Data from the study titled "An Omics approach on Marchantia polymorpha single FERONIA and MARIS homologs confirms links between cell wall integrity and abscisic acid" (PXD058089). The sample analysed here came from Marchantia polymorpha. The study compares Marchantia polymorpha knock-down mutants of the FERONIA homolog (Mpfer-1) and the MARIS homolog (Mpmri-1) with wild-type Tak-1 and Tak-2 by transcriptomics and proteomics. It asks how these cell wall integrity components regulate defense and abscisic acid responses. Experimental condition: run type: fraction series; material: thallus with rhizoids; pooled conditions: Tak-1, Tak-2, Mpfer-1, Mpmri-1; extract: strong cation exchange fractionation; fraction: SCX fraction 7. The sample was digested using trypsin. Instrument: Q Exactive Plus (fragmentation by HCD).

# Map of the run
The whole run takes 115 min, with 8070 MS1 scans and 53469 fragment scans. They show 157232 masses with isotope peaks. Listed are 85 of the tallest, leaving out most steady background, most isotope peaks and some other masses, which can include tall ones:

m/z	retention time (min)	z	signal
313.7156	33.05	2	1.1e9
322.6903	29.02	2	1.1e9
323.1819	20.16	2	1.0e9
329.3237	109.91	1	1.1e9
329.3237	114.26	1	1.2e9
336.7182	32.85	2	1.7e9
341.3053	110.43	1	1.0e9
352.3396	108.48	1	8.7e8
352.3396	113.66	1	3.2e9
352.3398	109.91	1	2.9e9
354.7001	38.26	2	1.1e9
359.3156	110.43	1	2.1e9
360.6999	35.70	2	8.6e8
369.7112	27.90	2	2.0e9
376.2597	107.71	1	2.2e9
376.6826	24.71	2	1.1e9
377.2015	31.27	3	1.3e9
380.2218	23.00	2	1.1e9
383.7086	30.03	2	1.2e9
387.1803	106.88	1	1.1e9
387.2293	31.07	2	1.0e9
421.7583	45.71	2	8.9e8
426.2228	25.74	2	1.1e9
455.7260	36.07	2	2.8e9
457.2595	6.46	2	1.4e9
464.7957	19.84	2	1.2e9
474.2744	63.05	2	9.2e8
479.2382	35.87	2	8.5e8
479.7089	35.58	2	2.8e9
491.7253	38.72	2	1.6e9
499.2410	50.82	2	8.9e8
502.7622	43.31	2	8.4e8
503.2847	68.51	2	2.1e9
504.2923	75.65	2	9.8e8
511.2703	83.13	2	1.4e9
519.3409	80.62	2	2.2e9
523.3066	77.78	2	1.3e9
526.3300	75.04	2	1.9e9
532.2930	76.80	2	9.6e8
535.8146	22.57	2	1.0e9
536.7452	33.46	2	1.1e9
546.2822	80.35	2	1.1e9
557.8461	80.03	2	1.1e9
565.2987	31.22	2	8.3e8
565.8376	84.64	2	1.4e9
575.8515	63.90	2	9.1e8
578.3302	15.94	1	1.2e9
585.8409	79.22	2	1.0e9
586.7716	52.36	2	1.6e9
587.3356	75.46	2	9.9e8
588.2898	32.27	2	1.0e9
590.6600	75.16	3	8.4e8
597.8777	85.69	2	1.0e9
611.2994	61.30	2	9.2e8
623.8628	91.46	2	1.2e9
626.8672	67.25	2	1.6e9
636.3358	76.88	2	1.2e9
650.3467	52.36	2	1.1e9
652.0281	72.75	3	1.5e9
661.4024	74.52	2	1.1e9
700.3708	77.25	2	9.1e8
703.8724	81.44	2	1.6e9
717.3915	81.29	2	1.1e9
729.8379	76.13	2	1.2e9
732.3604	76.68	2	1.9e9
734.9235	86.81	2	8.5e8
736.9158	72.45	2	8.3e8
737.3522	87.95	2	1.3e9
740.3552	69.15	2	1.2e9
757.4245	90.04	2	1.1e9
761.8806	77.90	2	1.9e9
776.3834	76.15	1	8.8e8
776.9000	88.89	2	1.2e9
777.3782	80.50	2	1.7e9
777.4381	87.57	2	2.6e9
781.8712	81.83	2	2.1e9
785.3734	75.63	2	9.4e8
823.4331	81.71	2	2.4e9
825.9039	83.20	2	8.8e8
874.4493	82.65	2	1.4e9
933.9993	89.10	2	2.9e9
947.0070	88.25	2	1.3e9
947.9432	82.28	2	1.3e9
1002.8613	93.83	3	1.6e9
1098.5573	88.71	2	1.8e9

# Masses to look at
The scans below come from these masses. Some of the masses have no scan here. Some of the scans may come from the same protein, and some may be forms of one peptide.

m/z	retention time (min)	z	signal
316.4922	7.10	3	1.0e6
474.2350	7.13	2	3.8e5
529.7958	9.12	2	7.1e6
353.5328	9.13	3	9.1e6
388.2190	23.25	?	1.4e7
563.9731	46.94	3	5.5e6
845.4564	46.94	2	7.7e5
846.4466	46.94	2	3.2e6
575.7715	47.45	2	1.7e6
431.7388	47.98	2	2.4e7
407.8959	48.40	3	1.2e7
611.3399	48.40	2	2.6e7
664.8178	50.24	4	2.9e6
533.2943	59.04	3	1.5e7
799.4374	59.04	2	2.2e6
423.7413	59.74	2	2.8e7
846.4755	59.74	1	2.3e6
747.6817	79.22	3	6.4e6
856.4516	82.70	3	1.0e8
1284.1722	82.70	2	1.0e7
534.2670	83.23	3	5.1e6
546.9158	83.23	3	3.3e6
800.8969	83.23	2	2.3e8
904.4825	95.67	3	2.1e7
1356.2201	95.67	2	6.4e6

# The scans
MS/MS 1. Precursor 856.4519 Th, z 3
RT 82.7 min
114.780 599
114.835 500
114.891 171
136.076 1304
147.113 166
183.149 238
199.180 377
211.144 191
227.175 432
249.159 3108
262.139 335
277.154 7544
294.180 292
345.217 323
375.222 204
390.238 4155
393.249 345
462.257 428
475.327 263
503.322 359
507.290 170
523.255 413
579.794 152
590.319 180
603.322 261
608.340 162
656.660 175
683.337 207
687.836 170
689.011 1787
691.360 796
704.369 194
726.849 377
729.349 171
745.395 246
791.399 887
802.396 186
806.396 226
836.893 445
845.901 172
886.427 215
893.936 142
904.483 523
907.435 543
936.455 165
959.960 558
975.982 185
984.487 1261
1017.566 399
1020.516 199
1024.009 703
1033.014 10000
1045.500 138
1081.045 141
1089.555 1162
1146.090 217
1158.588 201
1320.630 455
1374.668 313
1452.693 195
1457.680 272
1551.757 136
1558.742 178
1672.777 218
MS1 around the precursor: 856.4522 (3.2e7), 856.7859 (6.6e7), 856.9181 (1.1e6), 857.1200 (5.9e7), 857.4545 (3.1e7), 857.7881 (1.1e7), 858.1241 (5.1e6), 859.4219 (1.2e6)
Marked peaks: y19(2+) at 1033.014, b2 at 277.154, b3 at 390.238, a2 at 249.159, immonium Y at 136.076, y18(2+) at 984.487, y20(2+) at 1089.555, y6 at 691.360, y19-H2O(2+) at 1024.009, y8 at 907.435, y12 at 1320.630, y15(2+) at 836.893, int IL at 227.175, y4 at 462.257, int IL-CO at 199.180, b4 at 503.322, int PPVV at 393.249, y2 at 262.139, int PPV at 294.180, y13 at 1457.680, a4 at 475.327, int LP-CO at 183.149, y7 at 806.396, y15 at 1672.777, y21(2+) at 1146.090, y16(2+) at 886.427, y3 at 375.222, y9 at 1020.516, int LP at 211.144, y18-NH3(2+) at 975.982, y5 at 590.319, y14 at 1558.742, y13(2+) at 729.349, int PPVVN at 507.290, y1 at 147.113, int PPVVNT at 608.340, y20-NH3(2+) at 1081.045
Interpretation: LYILPPVVNTHGNEITDTQSLDK (confidence 99%)

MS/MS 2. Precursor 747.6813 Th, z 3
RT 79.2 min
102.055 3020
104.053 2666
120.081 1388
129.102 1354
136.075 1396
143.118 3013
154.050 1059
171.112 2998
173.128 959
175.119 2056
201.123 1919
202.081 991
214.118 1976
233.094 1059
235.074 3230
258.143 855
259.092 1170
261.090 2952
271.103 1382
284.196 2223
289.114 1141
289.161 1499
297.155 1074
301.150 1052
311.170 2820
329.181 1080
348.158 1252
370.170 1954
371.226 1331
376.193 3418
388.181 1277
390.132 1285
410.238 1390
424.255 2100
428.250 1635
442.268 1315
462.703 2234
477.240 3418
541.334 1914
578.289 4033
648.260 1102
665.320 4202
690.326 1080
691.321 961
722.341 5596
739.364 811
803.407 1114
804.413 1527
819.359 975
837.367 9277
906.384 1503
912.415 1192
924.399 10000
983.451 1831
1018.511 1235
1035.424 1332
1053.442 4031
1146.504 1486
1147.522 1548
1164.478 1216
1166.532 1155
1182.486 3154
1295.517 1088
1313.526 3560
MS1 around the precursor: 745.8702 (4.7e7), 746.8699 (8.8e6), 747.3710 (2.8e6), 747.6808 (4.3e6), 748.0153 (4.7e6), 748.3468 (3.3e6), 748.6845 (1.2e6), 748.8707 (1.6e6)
Marked peaks: no ion series assigned
Interpretation: none found

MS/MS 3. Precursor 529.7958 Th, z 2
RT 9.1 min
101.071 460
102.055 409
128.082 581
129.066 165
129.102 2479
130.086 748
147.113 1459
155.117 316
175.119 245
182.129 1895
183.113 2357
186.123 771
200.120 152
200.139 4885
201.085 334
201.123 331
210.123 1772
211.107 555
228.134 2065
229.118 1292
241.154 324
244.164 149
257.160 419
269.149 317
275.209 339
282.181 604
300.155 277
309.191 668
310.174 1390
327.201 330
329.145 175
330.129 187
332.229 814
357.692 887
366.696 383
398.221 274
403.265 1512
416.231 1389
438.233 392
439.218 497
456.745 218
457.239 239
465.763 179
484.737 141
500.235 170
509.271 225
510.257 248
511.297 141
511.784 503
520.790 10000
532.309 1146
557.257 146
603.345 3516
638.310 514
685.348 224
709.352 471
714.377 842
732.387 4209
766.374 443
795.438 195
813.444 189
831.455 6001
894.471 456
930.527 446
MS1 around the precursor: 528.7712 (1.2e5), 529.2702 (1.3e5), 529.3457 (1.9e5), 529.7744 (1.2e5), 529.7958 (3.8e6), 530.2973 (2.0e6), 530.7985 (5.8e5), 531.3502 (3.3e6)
Marked peaks: prec-H2O(2+) at 520.790, y8 at 831.455, a2 at 200.139, y7 at 732.387, y6 at 603.345, y1-H2O at 129.102, b2 at 228.134, b2-H2O at 210.123, y4 at 403.265, y1 at 147.113, b3-NH3 at 310.174, y8(2+) at 416.231, int VE at 229.118, y5 at 532.309, y7-H2O(2+) at 357.692, y7-H2O at 714.377, y3 at 332.229, int GK at 186.123, y1-NH3 at 130.086, b3-H2O at 309.191, b2-NH3 at 211.107, b6-H2O at 638.310, b4-NH3 at 439.218, b7-H2O at 709.352, a1 at 101.071, b9-H2O at 894.471, y9 at 930.527, b8-H2O at 766.374, int AGK at 257.160, immonium E at 102.055, b4-H2O at 438.233, y7(2+) at 366.696, y2 at 275.209, int EA at 201.085, int VE-CO at 201.123, b3 at 327.201, int VEA at 300.155, b5-NH3 at 510.257, b5-H2O at 509.271, b9(2+) at 456.745, y8-H2O at 813.444, int EAE at 330.129, y9(2+) at 465.763, int AEAG at 329.145, int AG at 129.066
Interpretation: QVVEAEAGKK (confidence 99%)

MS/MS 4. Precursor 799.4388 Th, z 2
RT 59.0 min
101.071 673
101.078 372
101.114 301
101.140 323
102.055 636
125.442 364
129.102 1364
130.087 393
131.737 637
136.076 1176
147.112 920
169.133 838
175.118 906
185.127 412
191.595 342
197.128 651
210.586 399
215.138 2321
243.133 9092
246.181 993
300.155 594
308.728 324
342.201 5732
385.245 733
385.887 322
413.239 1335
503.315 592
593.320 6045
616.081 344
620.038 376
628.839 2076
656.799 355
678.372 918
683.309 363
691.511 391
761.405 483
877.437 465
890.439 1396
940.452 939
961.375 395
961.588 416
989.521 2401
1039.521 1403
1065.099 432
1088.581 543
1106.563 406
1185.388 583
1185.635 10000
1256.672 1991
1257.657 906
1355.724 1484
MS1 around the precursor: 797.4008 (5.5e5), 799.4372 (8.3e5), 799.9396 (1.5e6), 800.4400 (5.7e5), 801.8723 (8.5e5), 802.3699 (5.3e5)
Marked peaks: y10 at 1185.635, b2 at 243.133, y10(2+) at 593.320, b3 at 342.201, y8 at 989.521, a2 at 215.138, y11(2+) at 628.839, y11 at 1256.672, y7 at 890.439, y1-H2O at 129.102, b4 at 413.239, y2 at 246.181, y1 at 147.112, y12(2+) at 678.372, int PV-CO at 169.133, a4 at 385.245, int PV at 197.128, immonium E at 102.055, int EVA at 300.155, y4 at 503.315, y9 at 1088.581, y6 at 761.405, y1-NH3 at 130.087
Interpretation: LEVAPVVEEEKEVK (confidence 99%)

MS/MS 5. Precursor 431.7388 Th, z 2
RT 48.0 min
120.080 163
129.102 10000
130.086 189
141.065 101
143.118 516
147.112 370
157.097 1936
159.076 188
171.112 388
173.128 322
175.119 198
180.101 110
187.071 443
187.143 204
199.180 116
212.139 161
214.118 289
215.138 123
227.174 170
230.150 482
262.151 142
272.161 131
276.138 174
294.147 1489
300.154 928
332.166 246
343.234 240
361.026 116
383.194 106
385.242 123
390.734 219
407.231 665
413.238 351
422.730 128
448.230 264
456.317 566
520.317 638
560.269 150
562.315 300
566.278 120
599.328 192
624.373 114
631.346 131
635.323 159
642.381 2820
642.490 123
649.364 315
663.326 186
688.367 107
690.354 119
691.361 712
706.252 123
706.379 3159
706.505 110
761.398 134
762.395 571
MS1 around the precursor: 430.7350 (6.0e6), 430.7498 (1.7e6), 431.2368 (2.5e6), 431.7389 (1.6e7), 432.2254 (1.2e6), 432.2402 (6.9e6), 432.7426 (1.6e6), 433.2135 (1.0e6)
Marked peaks: a2 at 129.102, y6 at 706.379, y6-CH4SO at 642.381, b2 at 157.097, y2 at 294.147, int GEL at 300.154, y3 at 407.231, y4 at 520.317, y4-CH4SO at 456.317, y2-CH4SO at 230.150, int GE at 187.071, y1 at 147.112, int GELL at 413.238, b3 at 214.118, y3-CH4SO at 343.234, y1-NH3 at 130.086, int GE-CO at 159.076, y2-H2O at 276.138, int LL at 227.174, y5-H2O at 631.346, prec-H2O(2+) at 422.730, int LL-CO at 199.180, y6-H2O at 688.367
Interpretation: GVGELLM[+15.9949]K (confidence 99%)

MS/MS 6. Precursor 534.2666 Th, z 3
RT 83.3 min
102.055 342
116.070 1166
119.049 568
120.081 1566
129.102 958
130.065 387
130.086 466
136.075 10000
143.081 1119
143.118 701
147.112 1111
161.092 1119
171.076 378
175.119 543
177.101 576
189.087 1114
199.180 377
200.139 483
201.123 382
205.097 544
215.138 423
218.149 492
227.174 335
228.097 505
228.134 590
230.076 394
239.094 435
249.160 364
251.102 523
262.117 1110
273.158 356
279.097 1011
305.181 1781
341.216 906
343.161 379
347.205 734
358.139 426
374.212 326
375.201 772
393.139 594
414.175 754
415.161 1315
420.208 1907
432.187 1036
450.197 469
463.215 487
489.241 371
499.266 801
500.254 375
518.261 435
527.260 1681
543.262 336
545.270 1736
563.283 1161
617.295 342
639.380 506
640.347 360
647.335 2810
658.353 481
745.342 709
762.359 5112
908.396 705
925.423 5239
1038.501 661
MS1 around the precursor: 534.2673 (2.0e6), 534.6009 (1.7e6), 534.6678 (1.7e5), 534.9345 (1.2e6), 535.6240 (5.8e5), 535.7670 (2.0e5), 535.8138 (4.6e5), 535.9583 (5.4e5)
Marked peaks: immonium Y at 136.075, y8 at 925.423, y7 at 762.359, y6 at 647.335, y4 at 420.208, y3 at 305.181, b6-H2O at 545.270, immonium F at 120.081, b6 at 563.283, a2 at 161.092, b2 at 189.087, y1 at 147.112, int GFG at 262.117, b5-H2O at 432.187, int YD at 279.097, y1-H2O at 129.102, int GFGL at 375.201, y8-NH3 at 908.396, y9 at 1038.501, int YDN at 393.139, int NL at 228.134, int GF-CO at 177.101, int GF at 205.097, int YD-CO at 251.102, b3-H2O at 228.097, y2 at 218.149, y8(2+) at 463.215, y2-H2O at 200.139, b7-H2O at 658.353, b5 at 450.197, y1-NH3 at 130.086, int DN at 230.076, y2-NH3 at 201.123, int DNL at 343.161, b2-H2O at 171.076, int LI-CO at 199.180, int LI at 227.174
Interpretation: STGFGLIYDNLDSAK (confidence 99%)

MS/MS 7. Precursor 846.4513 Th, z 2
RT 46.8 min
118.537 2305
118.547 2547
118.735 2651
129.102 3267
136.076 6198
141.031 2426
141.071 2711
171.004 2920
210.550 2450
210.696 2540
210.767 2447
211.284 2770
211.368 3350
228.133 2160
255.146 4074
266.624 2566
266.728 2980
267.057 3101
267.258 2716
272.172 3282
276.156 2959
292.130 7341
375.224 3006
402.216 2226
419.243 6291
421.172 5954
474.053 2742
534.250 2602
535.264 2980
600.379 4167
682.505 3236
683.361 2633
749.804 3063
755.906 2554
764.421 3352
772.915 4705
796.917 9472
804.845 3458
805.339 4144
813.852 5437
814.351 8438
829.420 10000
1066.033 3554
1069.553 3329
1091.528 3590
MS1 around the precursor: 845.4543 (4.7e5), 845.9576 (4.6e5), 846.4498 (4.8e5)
Marked peaks: b2 at 292.130, immonium Y at 136.076, b3 at 421.172, y1-H2O at 129.102, y3 at 375.224, y2 at 276.156
Interpretation: YQELVDKDVPKVEK via the M+2 peak (confidence 65%)

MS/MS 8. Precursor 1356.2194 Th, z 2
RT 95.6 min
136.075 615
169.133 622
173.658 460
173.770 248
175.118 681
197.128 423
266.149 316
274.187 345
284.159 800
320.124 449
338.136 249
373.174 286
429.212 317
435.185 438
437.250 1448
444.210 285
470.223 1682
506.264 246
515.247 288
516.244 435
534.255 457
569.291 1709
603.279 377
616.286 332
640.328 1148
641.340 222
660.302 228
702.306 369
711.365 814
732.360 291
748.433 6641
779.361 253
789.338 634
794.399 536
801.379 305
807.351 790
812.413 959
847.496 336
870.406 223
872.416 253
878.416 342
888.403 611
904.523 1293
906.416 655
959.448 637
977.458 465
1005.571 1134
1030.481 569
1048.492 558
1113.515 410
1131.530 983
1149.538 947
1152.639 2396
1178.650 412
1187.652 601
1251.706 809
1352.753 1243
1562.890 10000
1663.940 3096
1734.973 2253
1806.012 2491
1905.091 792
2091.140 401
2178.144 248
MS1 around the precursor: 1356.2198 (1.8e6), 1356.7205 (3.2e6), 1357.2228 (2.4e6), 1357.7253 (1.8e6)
Marked peaks: y14 at 1562.890, y6 at 748.433, y15 at 1663.940, y17 at 1806.012, y10 at 1152.639, y16 at 1734.973, int PVSGEV at 569.291, int PVSGE at 470.223, y3 at 437.250, y8 at 904.523, y12 at 1352.753, y9 at 1005.571, b12-H2O at 1131.530, b12 at 1149.538, y11 at 1251.706, int PVS at 284.159, y18 at 1905.091, b8 at 807.351, y1 at 175.118, b9 at 906.416, b10-H2O at 959.448, b8-H2O at 789.338, int PV-CO at 169.133, immonium Y at 136.075, b9-H2O at 888.403, y23(2+) at 1187.652, b11-H2O at 1030.481, b11 at 1048.492, b10 at 977.458, b5 at 534.255, b3-H2O at 320.124, b4 at 435.185, b5-H2O at 516.244, int PV at 197.128, y23-H2O(2+) at 1178.650, y20 at 2091.140, b6-H2O at 603.279, y2 at 274.187, y7 at 847.496, int PVS-H2O at 266.149, int VSGE at 373.174, b3 at 338.136, b7-H2O at 660.302
Interpretation: SSYPVSGEVAATPITVFTGVPTIYVR (confidence 99%)

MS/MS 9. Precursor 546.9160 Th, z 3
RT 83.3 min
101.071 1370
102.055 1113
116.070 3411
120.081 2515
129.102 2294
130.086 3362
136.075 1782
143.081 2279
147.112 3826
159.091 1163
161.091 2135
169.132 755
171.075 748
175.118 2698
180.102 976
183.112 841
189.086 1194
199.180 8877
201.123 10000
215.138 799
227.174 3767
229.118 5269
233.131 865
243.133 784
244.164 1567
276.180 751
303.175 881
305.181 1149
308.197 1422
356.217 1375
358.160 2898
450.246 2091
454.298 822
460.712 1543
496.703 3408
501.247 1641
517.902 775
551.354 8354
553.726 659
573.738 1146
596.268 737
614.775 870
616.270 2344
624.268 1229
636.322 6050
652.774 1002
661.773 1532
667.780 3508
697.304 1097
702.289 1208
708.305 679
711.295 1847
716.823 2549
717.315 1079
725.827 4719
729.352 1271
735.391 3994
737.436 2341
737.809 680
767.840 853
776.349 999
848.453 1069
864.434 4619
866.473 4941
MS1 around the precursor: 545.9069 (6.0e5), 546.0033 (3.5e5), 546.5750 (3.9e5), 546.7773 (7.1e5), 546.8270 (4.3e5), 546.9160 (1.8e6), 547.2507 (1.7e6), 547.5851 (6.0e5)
Marked peaks: y2-NH3 at 201.123, y13(2+) at 725.827, y1 at 147.112, y1-NH3 at 130.086, y13-H2O(2+) at 716.823, immonium F at 120.081, y1-H2O at 129.102, a2 at 161.091, immonium Y at 136.075, b2 at 189.086, y3 at 305.181, y13-NH3(2+) at 717.315, y14(2+) at 776.349, y11-H2O(2+) at 614.775, y14-NH3(2+) at 767.840, y14(3+) at 517.902, b2-H2O at 171.075
Interpretation: STGFGLIYDNLDSAK + a calcium ion in place of two protons (+37.947 Da) (site open) (confidence 35%)

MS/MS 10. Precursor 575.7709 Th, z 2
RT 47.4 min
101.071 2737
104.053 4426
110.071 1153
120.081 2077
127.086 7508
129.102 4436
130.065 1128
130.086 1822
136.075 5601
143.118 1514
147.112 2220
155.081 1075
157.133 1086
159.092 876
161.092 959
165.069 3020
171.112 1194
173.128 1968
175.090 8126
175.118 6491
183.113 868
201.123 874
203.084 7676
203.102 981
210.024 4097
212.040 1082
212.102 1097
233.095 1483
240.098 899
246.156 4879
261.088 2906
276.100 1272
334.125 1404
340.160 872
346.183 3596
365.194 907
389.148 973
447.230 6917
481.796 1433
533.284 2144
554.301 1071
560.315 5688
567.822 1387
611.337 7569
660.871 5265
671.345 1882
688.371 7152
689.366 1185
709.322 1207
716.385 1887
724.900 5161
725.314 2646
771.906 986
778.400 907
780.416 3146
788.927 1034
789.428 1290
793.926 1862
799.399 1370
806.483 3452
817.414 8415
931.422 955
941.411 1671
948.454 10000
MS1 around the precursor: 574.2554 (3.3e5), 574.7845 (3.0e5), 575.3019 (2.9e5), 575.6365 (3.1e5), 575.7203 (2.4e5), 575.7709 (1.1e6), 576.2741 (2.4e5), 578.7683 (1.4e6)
Marked peaks: y8 at 948.454, y7 at 817.414, a2 at 175.090, b2 at 203.084, y6 at 688.371, y4 at 447.230, y1 at 175.118, y5 at 560.315, immonium M at 104.053, y3 at 346.183, int ME at 261.088, immonium Q at 101.071, y6-NH3 at 671.345, int ME-CO at 233.095, b3 at 334.125, y7-H2O at 799.399, int MEQ at 389.148, y8-NH3 at 931.422
Interpretation: AMMEQLTGNR (confidence 99%)

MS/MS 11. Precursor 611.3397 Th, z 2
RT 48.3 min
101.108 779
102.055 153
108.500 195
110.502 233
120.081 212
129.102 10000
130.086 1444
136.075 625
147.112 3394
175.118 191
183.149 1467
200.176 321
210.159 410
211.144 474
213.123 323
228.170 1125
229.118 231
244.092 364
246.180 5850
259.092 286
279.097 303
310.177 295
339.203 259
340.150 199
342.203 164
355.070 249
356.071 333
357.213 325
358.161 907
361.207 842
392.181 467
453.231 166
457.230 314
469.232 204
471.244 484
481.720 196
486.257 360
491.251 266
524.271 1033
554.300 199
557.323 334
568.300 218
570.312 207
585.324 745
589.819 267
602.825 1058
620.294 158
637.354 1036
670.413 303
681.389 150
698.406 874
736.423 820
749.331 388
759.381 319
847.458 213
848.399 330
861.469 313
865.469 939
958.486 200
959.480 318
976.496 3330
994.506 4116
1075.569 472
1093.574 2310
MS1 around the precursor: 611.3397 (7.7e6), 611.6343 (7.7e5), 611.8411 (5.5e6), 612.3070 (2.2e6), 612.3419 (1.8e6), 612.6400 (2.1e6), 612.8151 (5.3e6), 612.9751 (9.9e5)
Marked peaks: y1-H2O at 129.102, y2 at 246.180, y8 at 994.506, y1 at 147.112, b8 at 976.496, y9 at 1093.574, y1-NH3 at 130.086, b2 at 228.170, prec-NH3(2+) at 602.825, y5 at 637.354, y4 at 524.271, y7 at 865.469, int VEE at 358.161, b6 at 698.406, y3 at 361.207, y6 at 736.423, a1 at 101.108, b5 at 585.324, immonium Y at 136.075, int EEVL at 471.244, b2-NH3 at 211.144, b9 at 1075.569, int LYD at 392.181, b2-H2O at 210.159, b4 at 486.257, b3 at 357.213, a2 at 200.176, int VEEV at 457.230, b7 at 861.469, int YD at 279.097, a6 at 670.413, y5-H2O(2+) at 310.177, int EE at 259.092, int VLYD at 491.251, b3-H2O at 339.203, int VE at 229.118, b5-NH3 at 568.300, y7-H2O at 847.458, b4-NH3 at 469.232, b8-H2O at 958.486, int VEE-H2O at 340.150, int EVL at 342.203, immonium E at 102.055
Interpretation: KVEEVLYDVK (confidence 99%)

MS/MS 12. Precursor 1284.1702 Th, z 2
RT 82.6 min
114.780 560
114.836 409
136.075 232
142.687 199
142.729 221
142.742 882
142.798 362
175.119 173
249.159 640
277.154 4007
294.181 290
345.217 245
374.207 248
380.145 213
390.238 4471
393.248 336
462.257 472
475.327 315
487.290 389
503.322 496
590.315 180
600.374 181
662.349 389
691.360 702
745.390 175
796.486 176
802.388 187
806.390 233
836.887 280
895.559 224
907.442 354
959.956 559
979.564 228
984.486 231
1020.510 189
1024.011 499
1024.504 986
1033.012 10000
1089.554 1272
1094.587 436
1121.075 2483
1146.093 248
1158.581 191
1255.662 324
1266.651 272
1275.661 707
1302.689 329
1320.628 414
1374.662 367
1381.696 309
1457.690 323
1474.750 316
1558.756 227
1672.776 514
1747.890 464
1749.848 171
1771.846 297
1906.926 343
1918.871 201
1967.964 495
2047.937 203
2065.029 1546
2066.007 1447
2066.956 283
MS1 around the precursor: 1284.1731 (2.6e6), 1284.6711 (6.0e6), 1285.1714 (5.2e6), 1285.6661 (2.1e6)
The same neutral mass as scan 1, at another charge and at about the same time. Shared peaks include that scan's y12, y13, y15, y15(2+), y18(2+), y19(2+), y20(2+) and y21(2+).
Marked peaks: y19(2+) at 1033.012, b3 at 390.238, b2 at 277.154, y19 at 2065.029, y20(2+) at 1089.554, y19-NH3(2+) at 1024.504, prec-NH3(2+) at 1275.661, y6 at 691.360, a2 at 249.159, y15 at 1672.776, y19-H2O(2+) at 1024.011, b4 at 503.322, y18 at 1967.964, y4 at 462.257, y12 at 1320.628, int YILP at 487.290, y8 at 907.442, int PPVV at 393.248, y13 at 1457.690, a4 at 475.327, y16 at 1771.846, int PPV at 294.181, y15(2+) at 836.887, y21(2+) at 1146.093, y7 at 806.390, immonium Y at 136.075, y18(2+) at 984.486, b8 at 895.559, y9 at 1020.510, b5 at 600.374, y5 at 590.315, b7 at 796.486
Interpretation: LYILPPVVNTHGNEITDTQSLDK (confidence 99%)

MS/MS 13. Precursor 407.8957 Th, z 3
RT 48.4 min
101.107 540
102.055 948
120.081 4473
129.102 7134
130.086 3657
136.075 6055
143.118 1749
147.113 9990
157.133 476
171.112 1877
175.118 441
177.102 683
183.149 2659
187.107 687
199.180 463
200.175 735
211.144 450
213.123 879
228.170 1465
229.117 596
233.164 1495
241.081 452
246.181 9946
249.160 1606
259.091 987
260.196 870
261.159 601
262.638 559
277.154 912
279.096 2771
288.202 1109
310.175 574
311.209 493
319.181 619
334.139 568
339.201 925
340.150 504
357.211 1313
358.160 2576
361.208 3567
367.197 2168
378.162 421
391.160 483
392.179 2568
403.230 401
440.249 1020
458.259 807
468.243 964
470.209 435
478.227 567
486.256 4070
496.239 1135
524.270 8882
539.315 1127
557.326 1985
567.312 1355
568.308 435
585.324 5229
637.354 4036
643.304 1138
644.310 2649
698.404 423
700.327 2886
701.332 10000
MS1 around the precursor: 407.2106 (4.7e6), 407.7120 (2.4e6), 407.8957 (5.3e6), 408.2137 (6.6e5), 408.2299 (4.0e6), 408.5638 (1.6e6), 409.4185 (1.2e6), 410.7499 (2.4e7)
The same neutral mass as scan 11, at another charge and at about the same time. The peaks in common include that scan's b4, b5, b6, y1, y2, y3, y4 and y5.
Marked peaks: y1 at 147.113, y2 at 246.181, y4 at 524.270, y1-H2O at 129.102, immonium Y at 136.075, b5 at 585.324, b4 at 486.256, y5 at 637.354, y1-NH3 at 130.086, y3 at 361.208, int YD at 279.096, int VEE at 358.160, int LYD at 392.179, a5 at 557.326, int LY-CO at 249.160, b2 at 228.170, b5-H2O at 567.312, b3 at 357.211, int EE at 259.091, b4-H2O at 468.243, immonium E at 102.055, b3-H2O at 339.201, int LY at 277.154, a4 at 458.259, a2 at 200.175, y5(2+) at 319.181, int VE at 229.117, y5-H2O(2+) at 310.175, y4(2+) at 262.638, a1 at 101.107, int VEE-H2O at 340.150, int EE-H2O at 241.081, b2-NH3 at 211.144, b6 at 698.404, int YDV at 378.162
Interpretation: KVEEVLYDVK (confidence 99%)

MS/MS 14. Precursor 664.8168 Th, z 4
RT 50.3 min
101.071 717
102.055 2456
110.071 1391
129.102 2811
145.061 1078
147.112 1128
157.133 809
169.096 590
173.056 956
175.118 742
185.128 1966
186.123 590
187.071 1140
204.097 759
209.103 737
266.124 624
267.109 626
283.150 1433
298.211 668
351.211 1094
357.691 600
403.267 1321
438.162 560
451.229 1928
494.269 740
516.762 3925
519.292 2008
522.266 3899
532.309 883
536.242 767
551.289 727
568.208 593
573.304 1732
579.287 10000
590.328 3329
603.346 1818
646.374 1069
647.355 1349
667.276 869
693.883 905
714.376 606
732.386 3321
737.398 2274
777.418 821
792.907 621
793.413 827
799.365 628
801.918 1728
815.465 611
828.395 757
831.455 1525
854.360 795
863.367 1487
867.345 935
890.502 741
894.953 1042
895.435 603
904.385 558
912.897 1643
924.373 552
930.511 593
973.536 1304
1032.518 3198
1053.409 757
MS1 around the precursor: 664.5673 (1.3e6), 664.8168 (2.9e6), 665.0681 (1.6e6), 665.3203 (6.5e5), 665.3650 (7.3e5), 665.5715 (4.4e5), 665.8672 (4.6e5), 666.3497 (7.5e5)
Marked peaks: y7 at 732.386, y1-H2O at 129.102, immonium E at 102.055, y14(2+) at 737.398, y6 at 603.346, y15(2+) at 801.918, b18(2+) at 912.897, y8 at 831.455, b17(2+) at 863.367, immonium H at 110.071, y4 at 403.267, y1 at 147.112, a2 at 145.061, y17(2+) at 894.953, b2 at 173.056, b9 at 867.345, y13(2+) at 693.883, y5 at 532.309, b7 at 667.276, y15-NH3(2+) at 793.413, b17-H2O(2+) at 854.360, y24(3+) at 828.395, b11 at 1053.409, immonium Q at 101.071, y15-H2O(2+) at 792.907, y7-H2O at 714.376, y7-H2O(2+) at 357.691, b6 at 568.208, y9 at 930.511, b18-NH3(2+) at 904.385, b10 at 924.373
Interpretation: DGSNGHVAEGEESAEKQVVEAEAGKK via the M+1 peak (confidence 99%)

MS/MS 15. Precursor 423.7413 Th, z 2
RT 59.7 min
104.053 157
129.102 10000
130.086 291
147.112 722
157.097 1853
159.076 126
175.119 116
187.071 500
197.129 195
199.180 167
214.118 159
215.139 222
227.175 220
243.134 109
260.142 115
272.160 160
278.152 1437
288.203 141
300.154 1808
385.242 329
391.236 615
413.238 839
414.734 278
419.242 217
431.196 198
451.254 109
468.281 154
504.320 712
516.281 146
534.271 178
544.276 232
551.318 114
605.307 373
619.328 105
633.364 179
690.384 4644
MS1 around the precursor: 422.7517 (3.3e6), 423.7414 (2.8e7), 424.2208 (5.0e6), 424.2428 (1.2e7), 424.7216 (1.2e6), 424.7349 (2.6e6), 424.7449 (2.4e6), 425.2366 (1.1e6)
Against scan 5, the neutral mass is about 16.00 Da lighter. Recurring here: that scan's b2, b3 and y1. Moved by the same mass: scan 5's y2 to 278.152, y3 to 391.236, y4 to 504.320, y6 to 690.384.
Marked peaks: a2 at 129.102, y6 at 690.384, b2 at 157.097, int GEL at 300.154, y2 at 278.152, int GELL at 413.238, y1 at 147.112, y4 at 504.320, y3 at 391.236, int GE at 187.071, y1-NH3 at 130.086, prec-H2O(2+) at 414.734, int EL-CO at 215.139, int LL at 227.175, y5 at 633.364, int LL-CO at 199.180, b3 at 214.118, immonium M at 104.053, int GE-CO at 159.076, y2-H2O at 260.142, b6-H2O at 551.318, int EL at 243.134
Interpretation: GVGELLMK (confidence 99%)

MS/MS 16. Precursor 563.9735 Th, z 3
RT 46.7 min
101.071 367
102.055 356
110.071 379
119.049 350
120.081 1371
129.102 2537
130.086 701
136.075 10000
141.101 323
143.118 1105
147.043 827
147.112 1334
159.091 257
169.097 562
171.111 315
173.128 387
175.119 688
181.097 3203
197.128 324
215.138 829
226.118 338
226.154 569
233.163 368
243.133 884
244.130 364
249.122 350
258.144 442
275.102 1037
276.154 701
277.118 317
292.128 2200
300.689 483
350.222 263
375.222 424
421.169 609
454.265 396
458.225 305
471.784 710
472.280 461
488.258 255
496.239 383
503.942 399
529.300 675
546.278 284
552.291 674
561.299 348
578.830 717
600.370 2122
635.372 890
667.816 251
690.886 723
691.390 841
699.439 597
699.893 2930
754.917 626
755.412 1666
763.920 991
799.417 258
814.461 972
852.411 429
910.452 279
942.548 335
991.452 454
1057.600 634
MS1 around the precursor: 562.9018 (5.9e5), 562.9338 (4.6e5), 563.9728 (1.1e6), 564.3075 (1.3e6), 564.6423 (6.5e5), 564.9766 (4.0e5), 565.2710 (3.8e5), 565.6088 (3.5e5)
Marked peaks: immonium Y at 136.075, y12(2+) at 699.893, y1-H2O at 129.102, b2 at 292.128, y5 at 600.370, y13-NH3(2+) at 755.412, y1 at 147.112, b2-NH3 at 275.102, y13(2+) at 763.920, y7 at 814.461, y11(2+) at 635.372, int EL at 243.133, y12-H2O(2+) 13C at 691.390, int EL-CO at 215.138, y12-H2O(2+) at 690.886, y10(2+) at 578.830, y8(2+) at 471.784, y1-NH3 at 130.086, y2 at 276.154, y9(2+) at 529.300, y13-H2O(2+) at 754.917, b3 at 421.169, y6 at 699.439, int PK at 226.154, y5(2+) at 300.689, y2-H2O at 258.144, y3 at 375.222, int PKVE at 454.265, b8(2+) at 496.239, immonium Q at 101.071, int DK at 244.130, immonium E at 102.055, y8 at 942.548, int VP at 197.128, int VDKD at 458.225, y6(2+) at 350.222
Interpretation: YQELVDKDVPKVEK (confidence 99%)

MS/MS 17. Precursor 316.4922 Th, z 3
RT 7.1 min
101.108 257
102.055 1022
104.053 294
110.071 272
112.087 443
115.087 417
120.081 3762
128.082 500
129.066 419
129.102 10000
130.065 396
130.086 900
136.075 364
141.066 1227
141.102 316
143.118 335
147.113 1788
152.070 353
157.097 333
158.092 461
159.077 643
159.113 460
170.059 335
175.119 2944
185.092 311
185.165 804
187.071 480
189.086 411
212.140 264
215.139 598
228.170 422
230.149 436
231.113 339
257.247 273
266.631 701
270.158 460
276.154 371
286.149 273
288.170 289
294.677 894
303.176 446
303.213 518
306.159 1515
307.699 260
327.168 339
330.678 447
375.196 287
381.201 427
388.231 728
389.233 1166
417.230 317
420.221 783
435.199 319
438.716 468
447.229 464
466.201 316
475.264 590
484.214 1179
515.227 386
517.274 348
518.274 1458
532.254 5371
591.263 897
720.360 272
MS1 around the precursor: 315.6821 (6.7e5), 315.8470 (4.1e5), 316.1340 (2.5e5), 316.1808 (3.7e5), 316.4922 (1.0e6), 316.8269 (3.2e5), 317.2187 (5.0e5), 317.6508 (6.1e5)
Marked peaks: y4 at 532.254, y1 at 175.119, y2 at 306.159, immonium E at 102.055, y4(2+) at 266.631, a2 at 159.077, b2 at 187.071, y7(2+) at 438.716, y1-NH3 at 158.092, y5(2+) at 330.678, immonium R-NH3 at 112.087, y6(2+) at 381.201, y4-NH3 at 515.227, y3 at 435.199, immonium M at 104.053, immonium K at 101.108
Interpretation: ADTKPEMR (confidence 99%)

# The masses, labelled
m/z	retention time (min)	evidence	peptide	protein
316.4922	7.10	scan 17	ADTKPEMR	C2 domain-containing protein (A0AAF6BX52)
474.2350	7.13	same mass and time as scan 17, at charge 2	ADTKPEMR	C2 domain-containing protein (A0AAF6BX52)
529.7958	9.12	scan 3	QVVEAEAGKK	Uncharacterized protein (A0AAF6AMQ8)
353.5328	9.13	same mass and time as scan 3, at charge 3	QVVEAEAGKK	Uncharacterized protein (A0AAF6AMQ8)
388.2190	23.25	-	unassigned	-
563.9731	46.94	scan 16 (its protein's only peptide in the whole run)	YQELVDKDVPKVEK	Pirin-like protein (A0AAF6BK55) (rests on one peptide)
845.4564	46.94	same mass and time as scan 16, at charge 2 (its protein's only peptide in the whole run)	YQELVDKDVPKVEK	Pirin-like protein (A0AAF6BK55) (rests on one peptide)
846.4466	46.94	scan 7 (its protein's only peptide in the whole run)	YQELVDKDVPKVEK via the M+2 peak (uncertain)	Pirin-like protein (A0AAF6BK55), if the peptide is right (rests on one peptide)
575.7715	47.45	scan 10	AMMEQLTGNR	Mediator complex subunit 23 (A0A176VF58)
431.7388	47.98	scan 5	GVGELLM[+15.9949]K	Uncharacterized protein (A0AAF6AMQ8)
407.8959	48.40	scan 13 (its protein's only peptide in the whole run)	KVEEVLYDVK	Translin (A0A176VQJ3) (rests on one peptide)
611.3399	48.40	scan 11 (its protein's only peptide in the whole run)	KVEEVLYDVK	Translin (A0A176VQJ3) (rests on one peptide)
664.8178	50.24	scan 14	DGSNGHVAEGEESAEKQVVEAEAGKK via the M+1 peak	Uncharacterized protein (A0AAF6AMQ8)
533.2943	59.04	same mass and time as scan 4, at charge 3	LEVAPVVEEEKEVK	Biotin carboxyl carrier protein of acetyl-CoA carboxylase (A0A176VKB0)
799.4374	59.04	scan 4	LEVAPVVEEEKEVK	Biotin carboxyl carrier protein of acetyl-CoA carboxylase (A0A176VKB0)
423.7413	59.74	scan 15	GVGELLMK	Uncharacterized protein (A0AAF6AMQ8)
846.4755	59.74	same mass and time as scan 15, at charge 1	GVGELLMK	Uncharacterized protein (A0AAF6AMQ8)
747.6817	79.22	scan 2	unassigned	-
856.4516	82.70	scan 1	LYILPPVVNTHGNEITDTQSLDK	Uncharacterized protein (A0AAF6AMQ8)
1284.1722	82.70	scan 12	LYILPPVVNTHGNEITDTQSLDK	Uncharacterized protein (A0AAF6AMQ8)
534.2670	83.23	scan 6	STGFGLIYDNLDSAK	40S ribosomal protein S24 (A0A176VGK8)
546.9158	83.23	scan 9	STGFGLIYDNLDSAK with a calcium ion in place of two protons (+37.947 Da) (unlocalised) (only a guess)	40S ribosomal protein S24 (A0A176VGK8), if the peptide is right
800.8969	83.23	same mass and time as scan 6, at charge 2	STGFGLIYDNLDSAK	40S ribosomal protein S24 (A0A176VGK8)
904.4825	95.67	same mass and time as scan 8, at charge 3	SSYPVSGEVAATPITVFTGVPTIYVR	Uncharacterized protein (A0AAF6AMQ8)
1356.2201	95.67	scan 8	SSYPVSGEVAATPITVFTGVPTIYVR	Uncharacterized protein (A0AAF6AMQ8)

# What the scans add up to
- Scans 1, 3, 5, 8, 12, 14 and 15: 5 peptides of Uncharacterized protein (Mp_1g07850, A0AAF6AMQ8). These scans cover residues 110-135, 211-233, 335-360 and 455-462 of its 622 residues.